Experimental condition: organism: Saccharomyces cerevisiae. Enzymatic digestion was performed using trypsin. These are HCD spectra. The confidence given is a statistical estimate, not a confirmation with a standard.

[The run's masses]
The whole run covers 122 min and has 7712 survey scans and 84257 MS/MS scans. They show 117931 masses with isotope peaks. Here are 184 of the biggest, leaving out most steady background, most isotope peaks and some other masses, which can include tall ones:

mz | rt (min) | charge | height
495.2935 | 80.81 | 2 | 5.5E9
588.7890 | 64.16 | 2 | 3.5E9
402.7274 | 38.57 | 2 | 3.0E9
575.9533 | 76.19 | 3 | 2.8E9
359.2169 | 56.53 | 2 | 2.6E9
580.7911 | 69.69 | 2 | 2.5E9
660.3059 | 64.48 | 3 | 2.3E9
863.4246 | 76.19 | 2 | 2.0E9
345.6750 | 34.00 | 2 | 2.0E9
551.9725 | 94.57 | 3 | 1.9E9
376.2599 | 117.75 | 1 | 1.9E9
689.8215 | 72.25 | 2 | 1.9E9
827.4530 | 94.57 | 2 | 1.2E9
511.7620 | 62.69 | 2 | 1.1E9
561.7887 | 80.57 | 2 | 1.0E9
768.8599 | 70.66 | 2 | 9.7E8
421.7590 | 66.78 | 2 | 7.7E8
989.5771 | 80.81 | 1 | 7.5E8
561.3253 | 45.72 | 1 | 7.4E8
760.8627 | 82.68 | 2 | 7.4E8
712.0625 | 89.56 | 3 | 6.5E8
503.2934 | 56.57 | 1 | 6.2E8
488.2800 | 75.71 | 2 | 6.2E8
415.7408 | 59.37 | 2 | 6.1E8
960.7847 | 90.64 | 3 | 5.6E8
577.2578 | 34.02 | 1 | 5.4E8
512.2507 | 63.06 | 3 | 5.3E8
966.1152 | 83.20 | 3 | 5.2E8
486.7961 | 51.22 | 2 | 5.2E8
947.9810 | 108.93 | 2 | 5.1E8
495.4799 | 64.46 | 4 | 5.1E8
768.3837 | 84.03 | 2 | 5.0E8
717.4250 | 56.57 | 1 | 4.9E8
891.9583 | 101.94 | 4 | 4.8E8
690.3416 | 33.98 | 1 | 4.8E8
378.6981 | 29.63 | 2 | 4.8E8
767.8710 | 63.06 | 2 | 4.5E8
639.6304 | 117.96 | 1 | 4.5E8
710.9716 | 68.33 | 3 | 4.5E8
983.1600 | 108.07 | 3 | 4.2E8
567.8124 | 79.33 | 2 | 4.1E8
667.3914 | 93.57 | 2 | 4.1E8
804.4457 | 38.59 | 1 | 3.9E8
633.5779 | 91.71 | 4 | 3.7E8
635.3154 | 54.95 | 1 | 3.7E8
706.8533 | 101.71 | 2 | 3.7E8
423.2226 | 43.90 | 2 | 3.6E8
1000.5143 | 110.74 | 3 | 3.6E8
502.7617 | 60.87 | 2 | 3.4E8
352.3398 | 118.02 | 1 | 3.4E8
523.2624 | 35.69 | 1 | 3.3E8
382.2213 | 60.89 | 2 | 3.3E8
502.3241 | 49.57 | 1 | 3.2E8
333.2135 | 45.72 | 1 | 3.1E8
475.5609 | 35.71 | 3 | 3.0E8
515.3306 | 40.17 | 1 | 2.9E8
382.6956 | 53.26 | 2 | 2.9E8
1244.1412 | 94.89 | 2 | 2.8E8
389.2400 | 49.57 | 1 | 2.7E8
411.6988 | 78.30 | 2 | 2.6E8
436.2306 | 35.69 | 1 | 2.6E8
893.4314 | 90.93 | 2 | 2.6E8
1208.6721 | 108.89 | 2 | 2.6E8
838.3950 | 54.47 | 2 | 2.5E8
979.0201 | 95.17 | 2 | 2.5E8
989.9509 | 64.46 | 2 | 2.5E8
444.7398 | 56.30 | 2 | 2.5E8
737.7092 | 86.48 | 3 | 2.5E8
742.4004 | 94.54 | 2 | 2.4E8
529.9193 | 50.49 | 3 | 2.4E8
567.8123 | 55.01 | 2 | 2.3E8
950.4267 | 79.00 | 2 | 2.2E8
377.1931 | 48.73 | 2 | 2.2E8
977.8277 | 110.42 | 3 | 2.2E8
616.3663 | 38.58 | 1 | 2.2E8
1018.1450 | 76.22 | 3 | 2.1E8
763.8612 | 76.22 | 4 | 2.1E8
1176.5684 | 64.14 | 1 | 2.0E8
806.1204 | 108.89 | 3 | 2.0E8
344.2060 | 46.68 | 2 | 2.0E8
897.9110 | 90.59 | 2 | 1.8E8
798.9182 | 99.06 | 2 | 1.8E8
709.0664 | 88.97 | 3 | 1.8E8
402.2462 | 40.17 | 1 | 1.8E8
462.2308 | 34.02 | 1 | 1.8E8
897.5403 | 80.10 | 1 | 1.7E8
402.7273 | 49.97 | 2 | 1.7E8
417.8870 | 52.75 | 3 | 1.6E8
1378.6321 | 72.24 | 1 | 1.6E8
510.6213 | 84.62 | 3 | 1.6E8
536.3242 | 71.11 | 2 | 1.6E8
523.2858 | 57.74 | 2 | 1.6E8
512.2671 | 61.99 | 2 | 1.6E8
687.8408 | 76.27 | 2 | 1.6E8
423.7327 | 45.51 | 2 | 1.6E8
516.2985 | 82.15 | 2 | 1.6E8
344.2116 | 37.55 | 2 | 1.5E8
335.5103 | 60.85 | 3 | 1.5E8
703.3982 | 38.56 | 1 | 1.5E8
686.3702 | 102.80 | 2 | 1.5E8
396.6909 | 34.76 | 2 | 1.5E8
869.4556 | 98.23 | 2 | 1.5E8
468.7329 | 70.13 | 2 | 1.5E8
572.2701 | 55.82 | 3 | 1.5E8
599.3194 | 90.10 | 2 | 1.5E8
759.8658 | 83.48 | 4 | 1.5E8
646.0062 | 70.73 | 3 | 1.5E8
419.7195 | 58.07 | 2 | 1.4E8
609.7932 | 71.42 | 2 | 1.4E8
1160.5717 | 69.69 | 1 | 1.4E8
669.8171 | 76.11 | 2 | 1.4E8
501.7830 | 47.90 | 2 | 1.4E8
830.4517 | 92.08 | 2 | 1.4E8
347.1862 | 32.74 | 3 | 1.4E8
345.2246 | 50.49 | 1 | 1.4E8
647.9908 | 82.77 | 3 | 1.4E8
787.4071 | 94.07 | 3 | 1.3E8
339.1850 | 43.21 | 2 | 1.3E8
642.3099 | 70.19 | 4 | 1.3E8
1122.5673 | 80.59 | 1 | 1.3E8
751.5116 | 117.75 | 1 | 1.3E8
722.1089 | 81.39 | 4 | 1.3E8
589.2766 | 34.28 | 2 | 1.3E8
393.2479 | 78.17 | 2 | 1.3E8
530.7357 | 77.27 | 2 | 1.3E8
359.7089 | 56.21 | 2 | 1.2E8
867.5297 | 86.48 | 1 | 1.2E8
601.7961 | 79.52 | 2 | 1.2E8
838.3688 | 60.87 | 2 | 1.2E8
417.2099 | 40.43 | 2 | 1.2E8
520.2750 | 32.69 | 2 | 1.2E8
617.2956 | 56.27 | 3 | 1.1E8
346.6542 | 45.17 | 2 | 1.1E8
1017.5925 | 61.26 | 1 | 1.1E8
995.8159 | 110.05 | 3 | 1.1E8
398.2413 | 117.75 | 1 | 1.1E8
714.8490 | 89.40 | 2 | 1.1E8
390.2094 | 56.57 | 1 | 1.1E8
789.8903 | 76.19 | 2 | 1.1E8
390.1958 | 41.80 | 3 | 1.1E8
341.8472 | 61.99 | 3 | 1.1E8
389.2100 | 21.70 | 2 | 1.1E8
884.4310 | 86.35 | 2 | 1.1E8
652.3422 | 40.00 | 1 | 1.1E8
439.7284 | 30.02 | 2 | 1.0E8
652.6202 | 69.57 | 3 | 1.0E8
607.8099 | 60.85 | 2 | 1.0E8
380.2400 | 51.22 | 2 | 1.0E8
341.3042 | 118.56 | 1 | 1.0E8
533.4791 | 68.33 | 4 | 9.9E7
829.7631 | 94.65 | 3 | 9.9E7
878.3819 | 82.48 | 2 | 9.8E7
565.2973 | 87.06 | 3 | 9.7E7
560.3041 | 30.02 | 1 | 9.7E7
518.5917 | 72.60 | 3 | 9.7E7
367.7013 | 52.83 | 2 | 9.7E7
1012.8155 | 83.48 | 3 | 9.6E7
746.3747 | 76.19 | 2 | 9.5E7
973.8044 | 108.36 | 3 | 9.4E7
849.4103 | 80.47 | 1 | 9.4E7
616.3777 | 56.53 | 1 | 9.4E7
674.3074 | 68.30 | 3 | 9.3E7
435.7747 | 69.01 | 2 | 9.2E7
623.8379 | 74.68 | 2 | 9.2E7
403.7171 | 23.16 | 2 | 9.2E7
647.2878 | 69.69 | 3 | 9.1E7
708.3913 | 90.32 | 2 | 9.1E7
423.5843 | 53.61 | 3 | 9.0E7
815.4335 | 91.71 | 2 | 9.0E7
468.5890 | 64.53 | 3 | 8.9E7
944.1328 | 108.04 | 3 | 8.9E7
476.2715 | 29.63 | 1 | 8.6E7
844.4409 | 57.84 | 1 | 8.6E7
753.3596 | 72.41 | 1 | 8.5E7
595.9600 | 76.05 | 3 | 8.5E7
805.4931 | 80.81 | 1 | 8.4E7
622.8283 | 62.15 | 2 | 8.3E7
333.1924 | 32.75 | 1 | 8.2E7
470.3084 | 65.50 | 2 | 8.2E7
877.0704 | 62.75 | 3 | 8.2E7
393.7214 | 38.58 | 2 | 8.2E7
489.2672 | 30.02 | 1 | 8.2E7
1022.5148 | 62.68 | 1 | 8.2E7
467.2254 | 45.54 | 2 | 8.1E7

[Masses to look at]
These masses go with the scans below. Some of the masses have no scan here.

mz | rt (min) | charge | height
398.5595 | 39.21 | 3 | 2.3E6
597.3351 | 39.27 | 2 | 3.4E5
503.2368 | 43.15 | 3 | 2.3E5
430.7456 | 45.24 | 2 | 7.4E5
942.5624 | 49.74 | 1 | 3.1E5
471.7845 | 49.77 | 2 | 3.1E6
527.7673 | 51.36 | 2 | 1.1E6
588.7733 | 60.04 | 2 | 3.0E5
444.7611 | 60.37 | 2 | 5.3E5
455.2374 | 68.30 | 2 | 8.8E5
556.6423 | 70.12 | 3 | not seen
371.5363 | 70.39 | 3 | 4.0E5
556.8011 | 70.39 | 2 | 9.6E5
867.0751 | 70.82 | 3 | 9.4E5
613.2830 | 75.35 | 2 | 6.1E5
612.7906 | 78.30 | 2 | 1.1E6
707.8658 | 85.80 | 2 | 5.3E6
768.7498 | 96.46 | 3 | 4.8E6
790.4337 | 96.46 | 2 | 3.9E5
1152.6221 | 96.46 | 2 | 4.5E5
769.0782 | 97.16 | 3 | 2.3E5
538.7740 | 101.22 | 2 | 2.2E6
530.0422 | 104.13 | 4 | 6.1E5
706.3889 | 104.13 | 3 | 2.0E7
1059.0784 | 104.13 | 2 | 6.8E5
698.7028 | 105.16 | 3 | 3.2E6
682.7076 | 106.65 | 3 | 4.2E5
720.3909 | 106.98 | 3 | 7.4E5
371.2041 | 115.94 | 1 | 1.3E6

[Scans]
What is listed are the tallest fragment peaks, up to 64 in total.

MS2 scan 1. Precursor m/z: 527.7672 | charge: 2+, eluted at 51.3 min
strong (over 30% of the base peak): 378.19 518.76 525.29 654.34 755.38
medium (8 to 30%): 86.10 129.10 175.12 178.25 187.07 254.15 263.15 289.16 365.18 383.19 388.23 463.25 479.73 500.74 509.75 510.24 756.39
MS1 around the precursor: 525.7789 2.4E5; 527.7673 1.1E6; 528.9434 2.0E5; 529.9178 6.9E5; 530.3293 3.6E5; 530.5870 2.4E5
Labelled peaks: immonium L/I = 86.10; y1 = 175.12; b2 = 187.07; y4²⁺ = 263.15; y2 = 289.16; y6²⁺ = 378.19; b4-H2O = 383.19; y3 = 388.23; y8²⁺ = 463.25; p-H2O²⁺ = 518.76; y4 = 525.29; y5 = 654.34; y6 = 755.38
Best hit: EGITEHVNR, near certain

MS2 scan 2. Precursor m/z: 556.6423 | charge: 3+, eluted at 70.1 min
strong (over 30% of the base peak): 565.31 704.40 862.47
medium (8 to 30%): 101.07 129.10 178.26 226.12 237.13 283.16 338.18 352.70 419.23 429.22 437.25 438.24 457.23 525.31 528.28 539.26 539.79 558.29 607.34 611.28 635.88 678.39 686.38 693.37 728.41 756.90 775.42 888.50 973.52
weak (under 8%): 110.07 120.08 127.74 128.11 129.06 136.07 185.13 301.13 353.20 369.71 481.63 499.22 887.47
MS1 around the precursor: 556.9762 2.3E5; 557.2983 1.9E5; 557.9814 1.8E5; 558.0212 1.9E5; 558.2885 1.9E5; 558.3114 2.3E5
Labelled peaks: immonium Q = 101.07; immonium H = 110.07; y1-H2O = 129.10; immonium Y = 136.07; b2 = 237.13; b5²⁺ = 283.16; b3 = 338.18; y6²⁺ = 352.70; b4 = 437.25; b8-H2O²⁺ = 438.24; internal-PPSYI = 558.29; b5 = 565.31; y5 = 607.34; b6 = 678.39; y6-H2O = 686.38; y6 = 704.40; y7 = 775.42; y8 = 862.47
Best hit: HVTVQIQSAPPSYIK, near certain

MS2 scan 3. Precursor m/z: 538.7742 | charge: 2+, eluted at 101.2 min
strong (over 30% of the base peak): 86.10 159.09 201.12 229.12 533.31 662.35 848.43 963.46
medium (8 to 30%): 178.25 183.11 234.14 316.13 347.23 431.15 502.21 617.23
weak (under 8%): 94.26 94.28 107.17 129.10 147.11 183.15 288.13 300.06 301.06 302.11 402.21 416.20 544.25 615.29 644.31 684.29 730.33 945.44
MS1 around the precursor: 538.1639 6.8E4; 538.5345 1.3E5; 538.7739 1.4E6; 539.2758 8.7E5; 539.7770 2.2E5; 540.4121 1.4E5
Labelled peaks: immonium L/I = 86.10; y1-H2O = 129.10; y1 = 147.11; immonium W = 159.09; a2 = 201.12; b2 = 229.12; y2 = 234.14; internal-DW = 302.11; internal-WE = 316.13; y3 = 347.23; y6-NH3²⁺ = 416.20; internal-WEW = 502.21; y4 = 533.31; b4 = 544.25; internal-WEWL = 615.29; y5 = 662.35; b5 = 730.33; y6 = 848.43; y7-H2O = 945.44; y7 = 963.46
Best hit: IDWEWLSK, near certain

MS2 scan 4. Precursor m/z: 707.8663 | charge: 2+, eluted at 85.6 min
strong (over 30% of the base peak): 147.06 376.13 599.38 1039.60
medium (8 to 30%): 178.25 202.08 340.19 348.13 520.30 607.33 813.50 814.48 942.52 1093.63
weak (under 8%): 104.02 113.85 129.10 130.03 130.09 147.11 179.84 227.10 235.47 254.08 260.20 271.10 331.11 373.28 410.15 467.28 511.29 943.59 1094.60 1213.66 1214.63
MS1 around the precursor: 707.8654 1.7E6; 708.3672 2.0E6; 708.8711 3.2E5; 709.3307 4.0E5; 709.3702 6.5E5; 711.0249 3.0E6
Labelled peaks: y1-H2O = 129.10; y1-NH3 = 130.09; y1 = 147.11; b2 = 202.08; internal-PE = 227.10; y2 = 260.20; a3 = 348.13; y3 = 373.28; b3 = 376.13; y9²⁺ = 520.30; y5 = 599.38; y10²⁺ = 607.33; y7 = 813.50; y9 = 1039.60; y10 = 1213.66
Best hit: SNC[+71.0371]PETIPEILK, very likely

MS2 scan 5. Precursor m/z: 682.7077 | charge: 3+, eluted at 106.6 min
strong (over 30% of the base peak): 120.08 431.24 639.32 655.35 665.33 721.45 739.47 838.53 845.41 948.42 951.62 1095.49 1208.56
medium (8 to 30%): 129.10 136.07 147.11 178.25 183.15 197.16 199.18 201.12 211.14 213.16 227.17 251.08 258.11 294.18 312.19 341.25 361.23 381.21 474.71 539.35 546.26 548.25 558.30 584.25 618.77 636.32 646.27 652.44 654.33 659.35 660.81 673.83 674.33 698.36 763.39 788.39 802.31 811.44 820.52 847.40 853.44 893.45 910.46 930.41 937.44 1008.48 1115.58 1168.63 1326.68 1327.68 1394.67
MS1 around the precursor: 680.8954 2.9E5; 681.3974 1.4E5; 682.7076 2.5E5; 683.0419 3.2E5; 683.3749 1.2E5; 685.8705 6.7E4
Labelled peaks: immonium F = 120.08; y1-H2O = 129.10; y1 = 147.11; internal-LS = 201.12; b2-NH3 = 211.14; internal-VL = 213.16; internal-FC = 251.08; y2 = 294.18; internal-LPT = 312.19; b3 = 341.25; b7-H2O²⁺ = 361.23; y3 = 431.24; y8²⁺ = 474.71; b5 = 539.35; y4 = 546.26; y9²⁺ = 548.25; b6 = 652.44; y11²⁺ = 654.33; y5 = 659.35; b7-H2O = 721.45; b7 = 739.47; y6 = 788.39; b8-H2O = 820.52; b8 = 838.53; y7 = 845.41; y15²⁺ = 853.44; y8-H2O = 930.41; y8 = 948.42; b9 = 951.62; y9 = 1095.49; y10 = 1208.56; y12 = 1394.67
Best hit: KVLPTLSVLFCGEIDHFK, very likely

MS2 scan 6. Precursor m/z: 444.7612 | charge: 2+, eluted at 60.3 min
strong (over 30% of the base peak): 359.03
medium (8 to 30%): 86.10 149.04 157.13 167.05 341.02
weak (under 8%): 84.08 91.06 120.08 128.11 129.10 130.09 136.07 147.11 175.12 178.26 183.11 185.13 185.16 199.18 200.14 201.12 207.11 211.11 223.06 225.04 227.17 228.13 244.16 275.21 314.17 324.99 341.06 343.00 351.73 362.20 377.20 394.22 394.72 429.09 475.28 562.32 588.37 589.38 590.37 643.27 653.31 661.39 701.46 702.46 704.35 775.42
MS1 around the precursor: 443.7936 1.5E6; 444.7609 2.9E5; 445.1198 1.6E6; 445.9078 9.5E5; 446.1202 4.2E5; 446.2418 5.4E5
Labelled peaks: immonium K-NH3 = 84.08; immonium L/I = 86.10; y1-H2O = 129.10; y1-NH3 = 130.09; y1 = 147.11; a2 = 200.14; b2-NH3 = 211.11; b2 = 228.13; y3 = 362.20; y4 = 475.28; y5 = 562.32; y6 = 661.39; y7 = 775.42
Best hit: INVSISQK, very likely

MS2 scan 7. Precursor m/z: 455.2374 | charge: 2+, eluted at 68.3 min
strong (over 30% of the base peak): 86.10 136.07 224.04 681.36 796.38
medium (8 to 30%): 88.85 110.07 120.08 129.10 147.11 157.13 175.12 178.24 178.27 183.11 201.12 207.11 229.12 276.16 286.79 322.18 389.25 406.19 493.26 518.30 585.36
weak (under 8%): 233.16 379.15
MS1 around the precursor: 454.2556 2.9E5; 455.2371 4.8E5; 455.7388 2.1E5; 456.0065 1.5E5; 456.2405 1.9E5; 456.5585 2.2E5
Labelled peaks: immonium L/I = 86.10; immonium Y = 136.07; y1 = 175.12; a2 = 201.12; b2 = 229.12; y2 = 276.16; y3 = 389.25; internal-YEL = 406.19; y4 = 518.30; y5 = 681.36; y6 = 796.38
Best hit: IDYELTR, near certain

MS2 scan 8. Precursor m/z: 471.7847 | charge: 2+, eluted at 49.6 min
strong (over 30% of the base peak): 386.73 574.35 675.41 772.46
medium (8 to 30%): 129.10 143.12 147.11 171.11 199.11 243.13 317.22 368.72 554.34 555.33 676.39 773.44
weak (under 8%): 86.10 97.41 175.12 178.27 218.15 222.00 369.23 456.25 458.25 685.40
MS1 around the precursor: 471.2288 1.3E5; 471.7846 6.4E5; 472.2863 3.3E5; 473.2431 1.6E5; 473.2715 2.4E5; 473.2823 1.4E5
Labelled peaks: y1-H2O = 129.10; a2 = 143.12; y1 = 147.11; b2 = 171.11; internal-PT = 199.11; y2 = 218.15; y3 = 317.22; y8²⁺ = 386.73; internal-PTTGV = 456.25; y6 = 574.35; y7 = 675.41; y8 = 772.46
Best hit: VAPTTGVVAK, near certain

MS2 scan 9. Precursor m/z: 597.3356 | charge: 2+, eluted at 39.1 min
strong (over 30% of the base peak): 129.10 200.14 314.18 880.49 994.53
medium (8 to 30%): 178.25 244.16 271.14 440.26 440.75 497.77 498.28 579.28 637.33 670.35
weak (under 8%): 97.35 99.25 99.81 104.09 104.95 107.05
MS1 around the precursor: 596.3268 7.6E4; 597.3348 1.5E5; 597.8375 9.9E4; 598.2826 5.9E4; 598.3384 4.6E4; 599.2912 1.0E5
Labelled peaks: y1-H2O = 129.10; b2 = 200.14; y2 = 244.16; b3 = 314.18; y8²⁺ = 440.75; y9²⁺ = 497.77; y6 = 670.35; y8 = 880.49; y9 = 994.53
Best hit: AKNPLTHSTPK, very likely

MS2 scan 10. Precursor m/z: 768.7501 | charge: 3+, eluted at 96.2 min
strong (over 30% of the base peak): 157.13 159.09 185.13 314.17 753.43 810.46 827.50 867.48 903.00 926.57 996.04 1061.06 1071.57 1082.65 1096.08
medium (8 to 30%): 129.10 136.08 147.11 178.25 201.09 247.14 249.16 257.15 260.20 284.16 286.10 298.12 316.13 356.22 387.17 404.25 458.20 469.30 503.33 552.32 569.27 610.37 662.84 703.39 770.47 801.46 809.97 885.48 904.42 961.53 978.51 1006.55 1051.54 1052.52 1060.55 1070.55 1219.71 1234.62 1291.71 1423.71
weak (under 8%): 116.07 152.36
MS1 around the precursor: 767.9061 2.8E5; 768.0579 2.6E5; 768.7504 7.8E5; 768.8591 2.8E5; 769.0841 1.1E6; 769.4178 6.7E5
Labelled peaks: y1-H2O = 129.10; y1 = 147.11; a2 = 157.13; immonium W = 159.09; b2 = 185.13; internal-AE = 201.09; y2 = 260.20; internal-EW-H2O = 298.12; b3 = 314.17; internal-EW = 316.13; internal-AEW = 387.17; y4 = 404.25; internal-AEWA = 458.20; y5 = 503.33; y13²⁺ = 610.37; y16²⁺ = 753.43; y8 = 770.47; y17-NH3²⁺ = 801.46; y17²⁺ = 809.97; y9-NH3 = 810.46; y9 = 827.50; y18²⁺ = 867.48; y19²⁺ = 903.00; y10 = 926.57; y20²⁺ = 996.04; y21-H2O²⁺ = 1051.54; y21²⁺ = 1060.55; y21²⁺ 13C = 1061.06; b22-H2O²⁺ = 1070.55; y12 = 1082.65; y22²⁺ = 1096.08; y13 = 1219.71
Best hit: IAEWADITNAHGVVGPGIVSGLK, near certain

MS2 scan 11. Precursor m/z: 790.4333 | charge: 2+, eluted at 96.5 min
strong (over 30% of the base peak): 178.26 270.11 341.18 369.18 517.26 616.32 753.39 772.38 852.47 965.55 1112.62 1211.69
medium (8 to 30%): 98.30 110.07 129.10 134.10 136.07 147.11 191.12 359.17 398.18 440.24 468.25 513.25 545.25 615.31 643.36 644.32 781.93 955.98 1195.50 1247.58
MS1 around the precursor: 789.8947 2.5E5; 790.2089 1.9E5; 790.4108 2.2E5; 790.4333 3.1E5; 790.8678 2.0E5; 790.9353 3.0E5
Labelled peaks: immonium H = 110.07; y1-H2O = 129.10; y1 = 147.11; b3 = 270.11; a4 = 341.18; b4 = 369.18; b5 = 468.25; b6 = 615.31; y6 = 753.39; p-NH3²⁺ = 781.93; y7 = 852.47; y8 = 965.55; y9 = 1112.62; y10 = 1211.69
Best hit: PGDVVFIVSERPHK, near certain

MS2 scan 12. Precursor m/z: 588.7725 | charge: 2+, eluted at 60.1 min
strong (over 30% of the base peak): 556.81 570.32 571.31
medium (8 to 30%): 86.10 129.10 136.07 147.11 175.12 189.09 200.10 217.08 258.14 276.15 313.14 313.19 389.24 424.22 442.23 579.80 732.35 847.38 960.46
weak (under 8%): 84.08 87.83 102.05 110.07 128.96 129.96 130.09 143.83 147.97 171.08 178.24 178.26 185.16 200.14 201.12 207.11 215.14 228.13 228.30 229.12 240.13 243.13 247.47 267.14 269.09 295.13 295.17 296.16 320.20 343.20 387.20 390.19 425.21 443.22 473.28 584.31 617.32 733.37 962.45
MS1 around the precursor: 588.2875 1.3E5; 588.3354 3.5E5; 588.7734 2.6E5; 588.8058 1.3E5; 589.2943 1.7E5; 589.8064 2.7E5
Labelled peaks: immonium K-NH3 = 84.08; immonium L/I = 86.10; immonium E = 102.05; y1-H2O = 129.10; y1-NH3 = 130.09; y1 = 147.11; a2 = 189.09; b2 = 217.08; y2-H2O = 258.14; y2 = 276.15; y3 = 390.19; y5 = 617.32; y6 = 732.35; y7 = 847.38; y8 = 960.46
Best hit: SEIDDLNNEK, near certain

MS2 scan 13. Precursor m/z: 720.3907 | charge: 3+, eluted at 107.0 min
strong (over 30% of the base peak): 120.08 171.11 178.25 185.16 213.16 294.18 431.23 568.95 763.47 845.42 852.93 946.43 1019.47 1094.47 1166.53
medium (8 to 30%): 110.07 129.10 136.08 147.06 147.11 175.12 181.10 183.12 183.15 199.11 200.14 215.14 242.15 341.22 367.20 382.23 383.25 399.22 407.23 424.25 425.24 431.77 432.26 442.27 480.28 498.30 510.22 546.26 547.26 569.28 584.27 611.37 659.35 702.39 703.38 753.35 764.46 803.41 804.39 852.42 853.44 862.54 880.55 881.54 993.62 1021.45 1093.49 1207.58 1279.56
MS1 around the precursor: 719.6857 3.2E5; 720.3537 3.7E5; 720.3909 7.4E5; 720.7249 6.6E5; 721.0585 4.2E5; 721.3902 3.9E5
Labelled peaks: immonium H = 110.07; immonium F = 120.08; y1-H2O = 129.10; y1 = 147.11; b1 = 171.11; y2 = 294.18; b7-H2O²⁺ = 382.23; internal-PTLS = 399.22; y3 = 431.23; b8-H2O²⁺ = 431.77; b8-NH3²⁺ = 432.26; y4 = 546.26; internal-PTLSVL = 611.37; y5 = 659.35; b7-H2O = 763.47; b7-NH3 = 764.46; y7 = 845.42; b8-H2O = 862.54; b8 = 880.55; b9 = 993.62; y8 = 1019.47; y9 = 1166.53
Best hit: [+42.0106]-KVLPTLSVLFC[+71.0371]GEIDHFK, long shot

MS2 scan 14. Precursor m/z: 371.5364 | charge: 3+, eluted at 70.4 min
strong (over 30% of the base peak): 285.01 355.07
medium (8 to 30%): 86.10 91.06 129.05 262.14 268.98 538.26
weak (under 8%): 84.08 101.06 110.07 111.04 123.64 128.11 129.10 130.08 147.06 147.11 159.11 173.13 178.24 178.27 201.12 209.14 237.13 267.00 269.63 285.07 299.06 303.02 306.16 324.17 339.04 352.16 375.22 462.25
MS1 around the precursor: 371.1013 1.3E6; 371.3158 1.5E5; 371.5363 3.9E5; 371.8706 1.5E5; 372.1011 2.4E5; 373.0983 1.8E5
Labelled peaks: immonium K-NH3 = 84.08; immonium L/I = 86.10; immonium H = 110.07; y1-H2O = 129.10; y1-NH3 = 130.08; y1 = 147.11; a2 = 159.11; y2 = 262.14; b5²⁺ = 269.63; b3-H2O = 306.16; b3 = 324.17; y3 = 375.22; y4 = 462.25; b5 = 538.26
Best hit: SVHVDLSLDK, near certain

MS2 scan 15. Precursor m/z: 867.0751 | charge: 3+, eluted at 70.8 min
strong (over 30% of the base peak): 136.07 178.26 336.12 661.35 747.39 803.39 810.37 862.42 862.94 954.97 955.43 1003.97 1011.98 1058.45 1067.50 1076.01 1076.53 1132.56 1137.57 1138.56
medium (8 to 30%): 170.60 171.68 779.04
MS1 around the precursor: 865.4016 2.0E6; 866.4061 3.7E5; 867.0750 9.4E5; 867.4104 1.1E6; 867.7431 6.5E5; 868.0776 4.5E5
Labelled peaks: immonium Y = 136.07; b3 = 336.12; y11²⁺ = 661.35; y13²⁺ = 747.39; y14-NH3²⁺ = 803.39; y15²⁺ = 862.42; y17²⁺ = 954.97; y18²⁺ = 1011.98; y19-NH3²⁺ = 1067.50; y19²⁺ = 1076.01; y20²⁺ = 1132.56
Best hit: DGYLQNNATEGDAEHITPDNLRR, very likely

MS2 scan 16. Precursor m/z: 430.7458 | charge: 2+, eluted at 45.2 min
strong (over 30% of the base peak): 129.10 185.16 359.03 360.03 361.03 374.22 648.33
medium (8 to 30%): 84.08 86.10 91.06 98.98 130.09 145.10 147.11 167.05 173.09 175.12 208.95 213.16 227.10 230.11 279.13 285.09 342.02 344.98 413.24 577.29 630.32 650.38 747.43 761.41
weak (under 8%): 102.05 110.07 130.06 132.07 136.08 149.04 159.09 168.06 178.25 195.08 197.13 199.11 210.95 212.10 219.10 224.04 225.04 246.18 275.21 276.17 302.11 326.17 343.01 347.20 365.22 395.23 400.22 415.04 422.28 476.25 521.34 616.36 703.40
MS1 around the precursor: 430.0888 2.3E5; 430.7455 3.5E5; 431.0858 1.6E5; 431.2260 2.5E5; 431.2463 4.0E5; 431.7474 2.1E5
Labelled peaks: immonium L/I = 86.10; immonium E = 102.05; y1 = 175.12; a2 = 185.16; b2 = 213.16; y4-NH3²⁺ = 230.11; y2 = 276.17; y3 = 347.20; y4 = 476.25; y5 = 577.29; y6-H2O = 630.32; y6 = 648.33; y7 = 761.41
Best hit: VIATEATR, near certain

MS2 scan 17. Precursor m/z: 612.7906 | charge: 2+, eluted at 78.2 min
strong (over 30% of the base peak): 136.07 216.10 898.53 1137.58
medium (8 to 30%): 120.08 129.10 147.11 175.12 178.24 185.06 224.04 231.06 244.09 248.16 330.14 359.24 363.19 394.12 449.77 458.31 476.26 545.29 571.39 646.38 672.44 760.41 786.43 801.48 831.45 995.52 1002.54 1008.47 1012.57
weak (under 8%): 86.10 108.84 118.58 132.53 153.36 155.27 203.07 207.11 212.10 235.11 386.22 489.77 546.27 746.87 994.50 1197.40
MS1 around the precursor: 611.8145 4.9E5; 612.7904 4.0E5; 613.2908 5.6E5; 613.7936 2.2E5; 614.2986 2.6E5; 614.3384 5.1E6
Labelled peaks: immonium L/I = 86.10; y1-H2O = 129.10; immonium Y = 136.07; y1 = 147.11; a2 = 203.07; b2 = 231.06; y2 = 248.16; y3 = 363.19; b3 = 394.12; y4 = 476.26; y10-H2O²⁺ = 546.27; y6 = 646.38; y7 = 760.41; y8 = 831.45; y9 = 994.50
Best hit: DDYANGLLDTK, near certain

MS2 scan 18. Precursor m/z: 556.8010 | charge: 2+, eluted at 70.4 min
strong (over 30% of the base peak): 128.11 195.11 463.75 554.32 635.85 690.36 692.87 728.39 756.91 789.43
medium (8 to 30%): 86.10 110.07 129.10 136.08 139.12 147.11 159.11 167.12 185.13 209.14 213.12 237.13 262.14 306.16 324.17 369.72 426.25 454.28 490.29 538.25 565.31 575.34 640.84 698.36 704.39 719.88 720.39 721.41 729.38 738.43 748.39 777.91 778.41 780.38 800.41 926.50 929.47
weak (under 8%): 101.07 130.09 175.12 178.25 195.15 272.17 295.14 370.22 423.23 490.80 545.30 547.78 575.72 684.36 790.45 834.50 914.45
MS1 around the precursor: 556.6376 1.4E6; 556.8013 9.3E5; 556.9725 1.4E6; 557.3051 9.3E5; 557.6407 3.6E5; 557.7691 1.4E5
The same neutral mass as scan 14, at another charge and at about the same time. Recurring here: scan 14's b3, b5, y1 and y2.
Labelled peaks: immonium L/I = 86.10; immonium H = 110.07; y1-H2O = 129.10; y1-NH3 = 130.09; y1 = 147.11; a2 = 159.11; y2 = 262.14; b3-H2O = 306.16; b3 = 324.17; b4 = 423.23; y8²⁺ = 463.75; b5 = 538.25; y5 = 575.34; y6 = 690.36; y7 = 789.43; y8 = 926.50
Best hit: SVHVDLSLDK, near certain

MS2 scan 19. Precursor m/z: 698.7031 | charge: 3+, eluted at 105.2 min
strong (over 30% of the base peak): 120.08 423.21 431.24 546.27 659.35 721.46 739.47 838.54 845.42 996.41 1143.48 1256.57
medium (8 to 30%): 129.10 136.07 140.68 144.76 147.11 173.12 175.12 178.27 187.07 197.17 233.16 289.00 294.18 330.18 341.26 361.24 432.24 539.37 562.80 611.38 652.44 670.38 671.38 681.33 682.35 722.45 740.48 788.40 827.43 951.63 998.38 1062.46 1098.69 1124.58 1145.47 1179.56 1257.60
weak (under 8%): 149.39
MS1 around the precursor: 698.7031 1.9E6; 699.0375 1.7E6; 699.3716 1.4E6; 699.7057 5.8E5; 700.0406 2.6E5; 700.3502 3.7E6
Labelled peaks: immonium F = 120.08; y1-H2O = 129.10; y1 = 147.11; internal-GE = 187.07; y2 = 294.18; y5²⁺ = 330.18; b3 = 341.26; b7-H2O²⁺ = 361.24; y7²⁺ = 423.21; y3 = 431.24; y4 = 546.27; internal-PTLSVL = 611.38; b6 = 652.44; y5 = 659.35; b7-H2O = 721.46; b7-NH3 = 722.45; b7 = 739.47; y6 = 788.40; b8 = 838.54; y7 = 845.42; b9 = 951.63; y8 = 996.41; b10 = 1098.69; y9 = 1143.48; y10 = 1256.57
Best hit: KVLPTLSVLFC[+47.9847]GEIDHFK, toss-up

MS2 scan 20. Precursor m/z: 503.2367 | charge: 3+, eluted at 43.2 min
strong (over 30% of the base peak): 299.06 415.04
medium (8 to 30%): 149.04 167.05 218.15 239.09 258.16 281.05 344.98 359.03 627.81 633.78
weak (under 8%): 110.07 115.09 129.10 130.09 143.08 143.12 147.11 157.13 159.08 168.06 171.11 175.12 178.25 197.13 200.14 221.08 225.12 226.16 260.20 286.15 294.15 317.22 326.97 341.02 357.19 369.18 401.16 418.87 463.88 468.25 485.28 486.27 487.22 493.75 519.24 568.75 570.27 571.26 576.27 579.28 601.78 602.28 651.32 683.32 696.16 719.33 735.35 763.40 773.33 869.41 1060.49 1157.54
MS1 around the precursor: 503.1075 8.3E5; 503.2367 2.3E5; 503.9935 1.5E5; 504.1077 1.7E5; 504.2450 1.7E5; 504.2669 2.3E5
Labelled peaks: immonium H = 110.07; a2 = 115.09; b2 = 143.08; y1 = 175.12; y8²⁺ = 519.24; y4 = 570.27; y9²⁺ = 576.27; y10-CH4SO²⁺ = 601.78; y10-CH4SO²⁺ 13C = 602.28; y10²⁺ = 633.78; y11-CH4SO²⁺ = 651.32; y11²⁺ = 683.32
Best hit: AAVDNSHDKTM(+15.99)FR, very likely

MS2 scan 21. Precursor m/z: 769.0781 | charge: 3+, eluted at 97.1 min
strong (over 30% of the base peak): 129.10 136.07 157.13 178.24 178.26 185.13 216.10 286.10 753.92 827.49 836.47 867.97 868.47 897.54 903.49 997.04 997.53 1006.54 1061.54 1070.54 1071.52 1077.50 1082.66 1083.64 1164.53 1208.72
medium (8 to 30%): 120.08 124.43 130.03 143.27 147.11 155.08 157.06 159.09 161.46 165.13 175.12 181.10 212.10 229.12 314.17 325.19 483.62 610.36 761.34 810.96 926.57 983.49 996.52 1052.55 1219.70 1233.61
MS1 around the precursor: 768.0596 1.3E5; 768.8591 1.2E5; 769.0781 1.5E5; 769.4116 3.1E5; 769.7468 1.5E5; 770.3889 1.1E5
Against scan 10, the neutral mass is about 0.98 Da heavier. Recurring here: that scan's b2, b3, y1, y9, y10, y12, y13 and y13²⁺. Moved by the same mass, divided by the ion's charge: scan 10's y16²⁺ to 753.92, y18²⁺ to 867.97, y19²⁺ to 903.49, y20²⁺ to 996.52.
Labelled peaks: y1-H2O = 129.10; y1 = 147.11; a2 = 157.13; immonium W = 159.09; b2 = 185.13; internal-GPG = 212.10; b3 = 314.17; internal-GPGI = 325.19; y13²⁺ = 610.36; y16²⁺ = 753.92; y9 = 827.49; y18²⁺ = 867.97; y18²⁺ 13C = 868.47; y19²⁺ = 903.49; y10 = 926.57; y20²⁺ = 996.52; y21-NH3²⁺ = 1052.55; y12 = 1082.66; y13 = 1219.70
Best hit: IAEWADITN(+0.98)AHGVVGPGIVSGLK, very likely

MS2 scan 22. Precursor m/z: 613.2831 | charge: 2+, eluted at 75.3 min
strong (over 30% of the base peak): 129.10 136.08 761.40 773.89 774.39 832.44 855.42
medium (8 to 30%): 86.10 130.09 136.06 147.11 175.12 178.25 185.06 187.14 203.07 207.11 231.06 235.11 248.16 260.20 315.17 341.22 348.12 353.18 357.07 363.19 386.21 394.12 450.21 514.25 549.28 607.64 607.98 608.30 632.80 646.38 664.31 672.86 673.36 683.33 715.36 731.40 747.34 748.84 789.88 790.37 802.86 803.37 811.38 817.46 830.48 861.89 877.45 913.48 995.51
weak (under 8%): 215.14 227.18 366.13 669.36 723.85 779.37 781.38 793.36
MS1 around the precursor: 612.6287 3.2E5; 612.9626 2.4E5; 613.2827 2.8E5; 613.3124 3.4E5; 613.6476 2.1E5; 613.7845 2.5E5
Compared with scan 17, the neutral mass is about 0.98 Da heavier. Recurring here: that scan's b2, b3, y1, y2, y3 and y6. Moved by the same mass: that scan's y7 to 761.40, y8 to 832.44, y9 to 995.51.
Labelled peaks: immonium L/I = 86.10; y1-H2O = 129.10; y1-NH3 = 130.09; immonium Y = 136.08; y1 = 147.11; a2 = 203.07; b2 = 231.06; y2 = 248.16; y3 = 363.19; a3 = 366.13; b3 = 394.12; y6 = 646.38; y7 = 761.40; y8 = 832.44; y9 = 995.51
Best hit: DDYAN(+0.98)GLLDTK, near certain

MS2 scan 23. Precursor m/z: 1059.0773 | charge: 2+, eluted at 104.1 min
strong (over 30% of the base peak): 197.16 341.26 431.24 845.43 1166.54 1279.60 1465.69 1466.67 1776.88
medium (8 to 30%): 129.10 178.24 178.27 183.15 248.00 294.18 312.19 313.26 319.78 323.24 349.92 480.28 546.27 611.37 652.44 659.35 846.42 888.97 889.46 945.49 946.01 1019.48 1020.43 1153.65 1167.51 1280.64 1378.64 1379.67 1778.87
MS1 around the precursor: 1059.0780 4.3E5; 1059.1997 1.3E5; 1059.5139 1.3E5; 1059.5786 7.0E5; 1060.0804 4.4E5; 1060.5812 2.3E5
Relative to scan 5, this peptide measures about 71.04 Da heavier. The peaks in common include scan 5's b3, b6, y2, y3, y4 and y5. Moved by the same mass: that scan's y8 to 1019.48, y9 to 1166.54, y10 to 1279.60, y12 to 1465.69.
Labelled peaks: y1-H2O = 129.10; y2 = 294.18; internal-LPT = 312.19; a3 = 313.26; b3-H2O = 323.24; b3 = 341.26; y3 = 431.24; y4 = 546.27; b6 = 652.44; y5 = 659.35; y7 = 845.43; y16²⁺ = 945.49; y8 = 1019.48; y9 = 1166.54; y10 = 1279.60; y12 = 1465.69; y15 = 1776.88
Best hit: KVLPTLSVLFC[+71.0371]GEIDHFK, very likely

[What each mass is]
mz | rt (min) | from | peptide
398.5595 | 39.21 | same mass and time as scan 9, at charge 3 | AKNPLTHSTPK
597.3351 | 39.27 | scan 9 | AKNPLTHSTPK
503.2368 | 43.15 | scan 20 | AAVDNSHDKTM(+15.99)FR
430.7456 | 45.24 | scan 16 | VIATEATR
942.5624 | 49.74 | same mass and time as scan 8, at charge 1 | VAPTTGVVAK
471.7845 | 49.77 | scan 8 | VAPTTGVVAK
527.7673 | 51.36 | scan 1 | EGITEHVNR
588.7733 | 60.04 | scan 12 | SEIDDLNNEK
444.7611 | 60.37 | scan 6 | INVSISQK
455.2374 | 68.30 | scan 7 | IDYELTR
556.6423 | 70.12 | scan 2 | HVTVQIQSAPPSYIK
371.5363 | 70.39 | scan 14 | SVHVDLSLDK
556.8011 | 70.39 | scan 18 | SVHVDLSLDK
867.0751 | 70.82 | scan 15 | DGYLQNNATEGDAEHITPDNLRR
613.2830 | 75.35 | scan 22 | DDYAN(+0.98)GLLDTK
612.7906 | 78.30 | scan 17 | DDYANGLLDTK
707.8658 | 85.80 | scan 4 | SNC[+71.0371]PETIPEILK
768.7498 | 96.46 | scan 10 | IAEWADITNAHGVVGPGIVSGLK
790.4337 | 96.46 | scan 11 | PGDVVFIVSERPHK
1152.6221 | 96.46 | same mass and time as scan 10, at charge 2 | IAEWADITNAHGVVGPGIVSGLK
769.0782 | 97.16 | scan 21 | IAEWADITN(+0.98)AHGVVGPGIVSGLK
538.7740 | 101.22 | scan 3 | IDWEWLSK
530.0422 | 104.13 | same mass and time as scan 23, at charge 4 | KVLPTLSVLFC[+71.0371]GEIDHFK
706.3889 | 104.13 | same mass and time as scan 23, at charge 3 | KVLPTLSVLFC[+71.0371]GEIDHFK
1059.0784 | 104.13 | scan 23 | KVLPTLSVLFC[+71.0371]GEIDHFK
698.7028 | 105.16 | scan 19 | KVLPTLSVLFC[+47.9847]GEIDHFK (only a guess)
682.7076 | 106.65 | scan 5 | KVLPTLSVLFCGEIDHFK
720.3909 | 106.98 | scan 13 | [+42.0106]-KVLPTLSVLFC[+71.0371]GEIDHFK (only a guess)
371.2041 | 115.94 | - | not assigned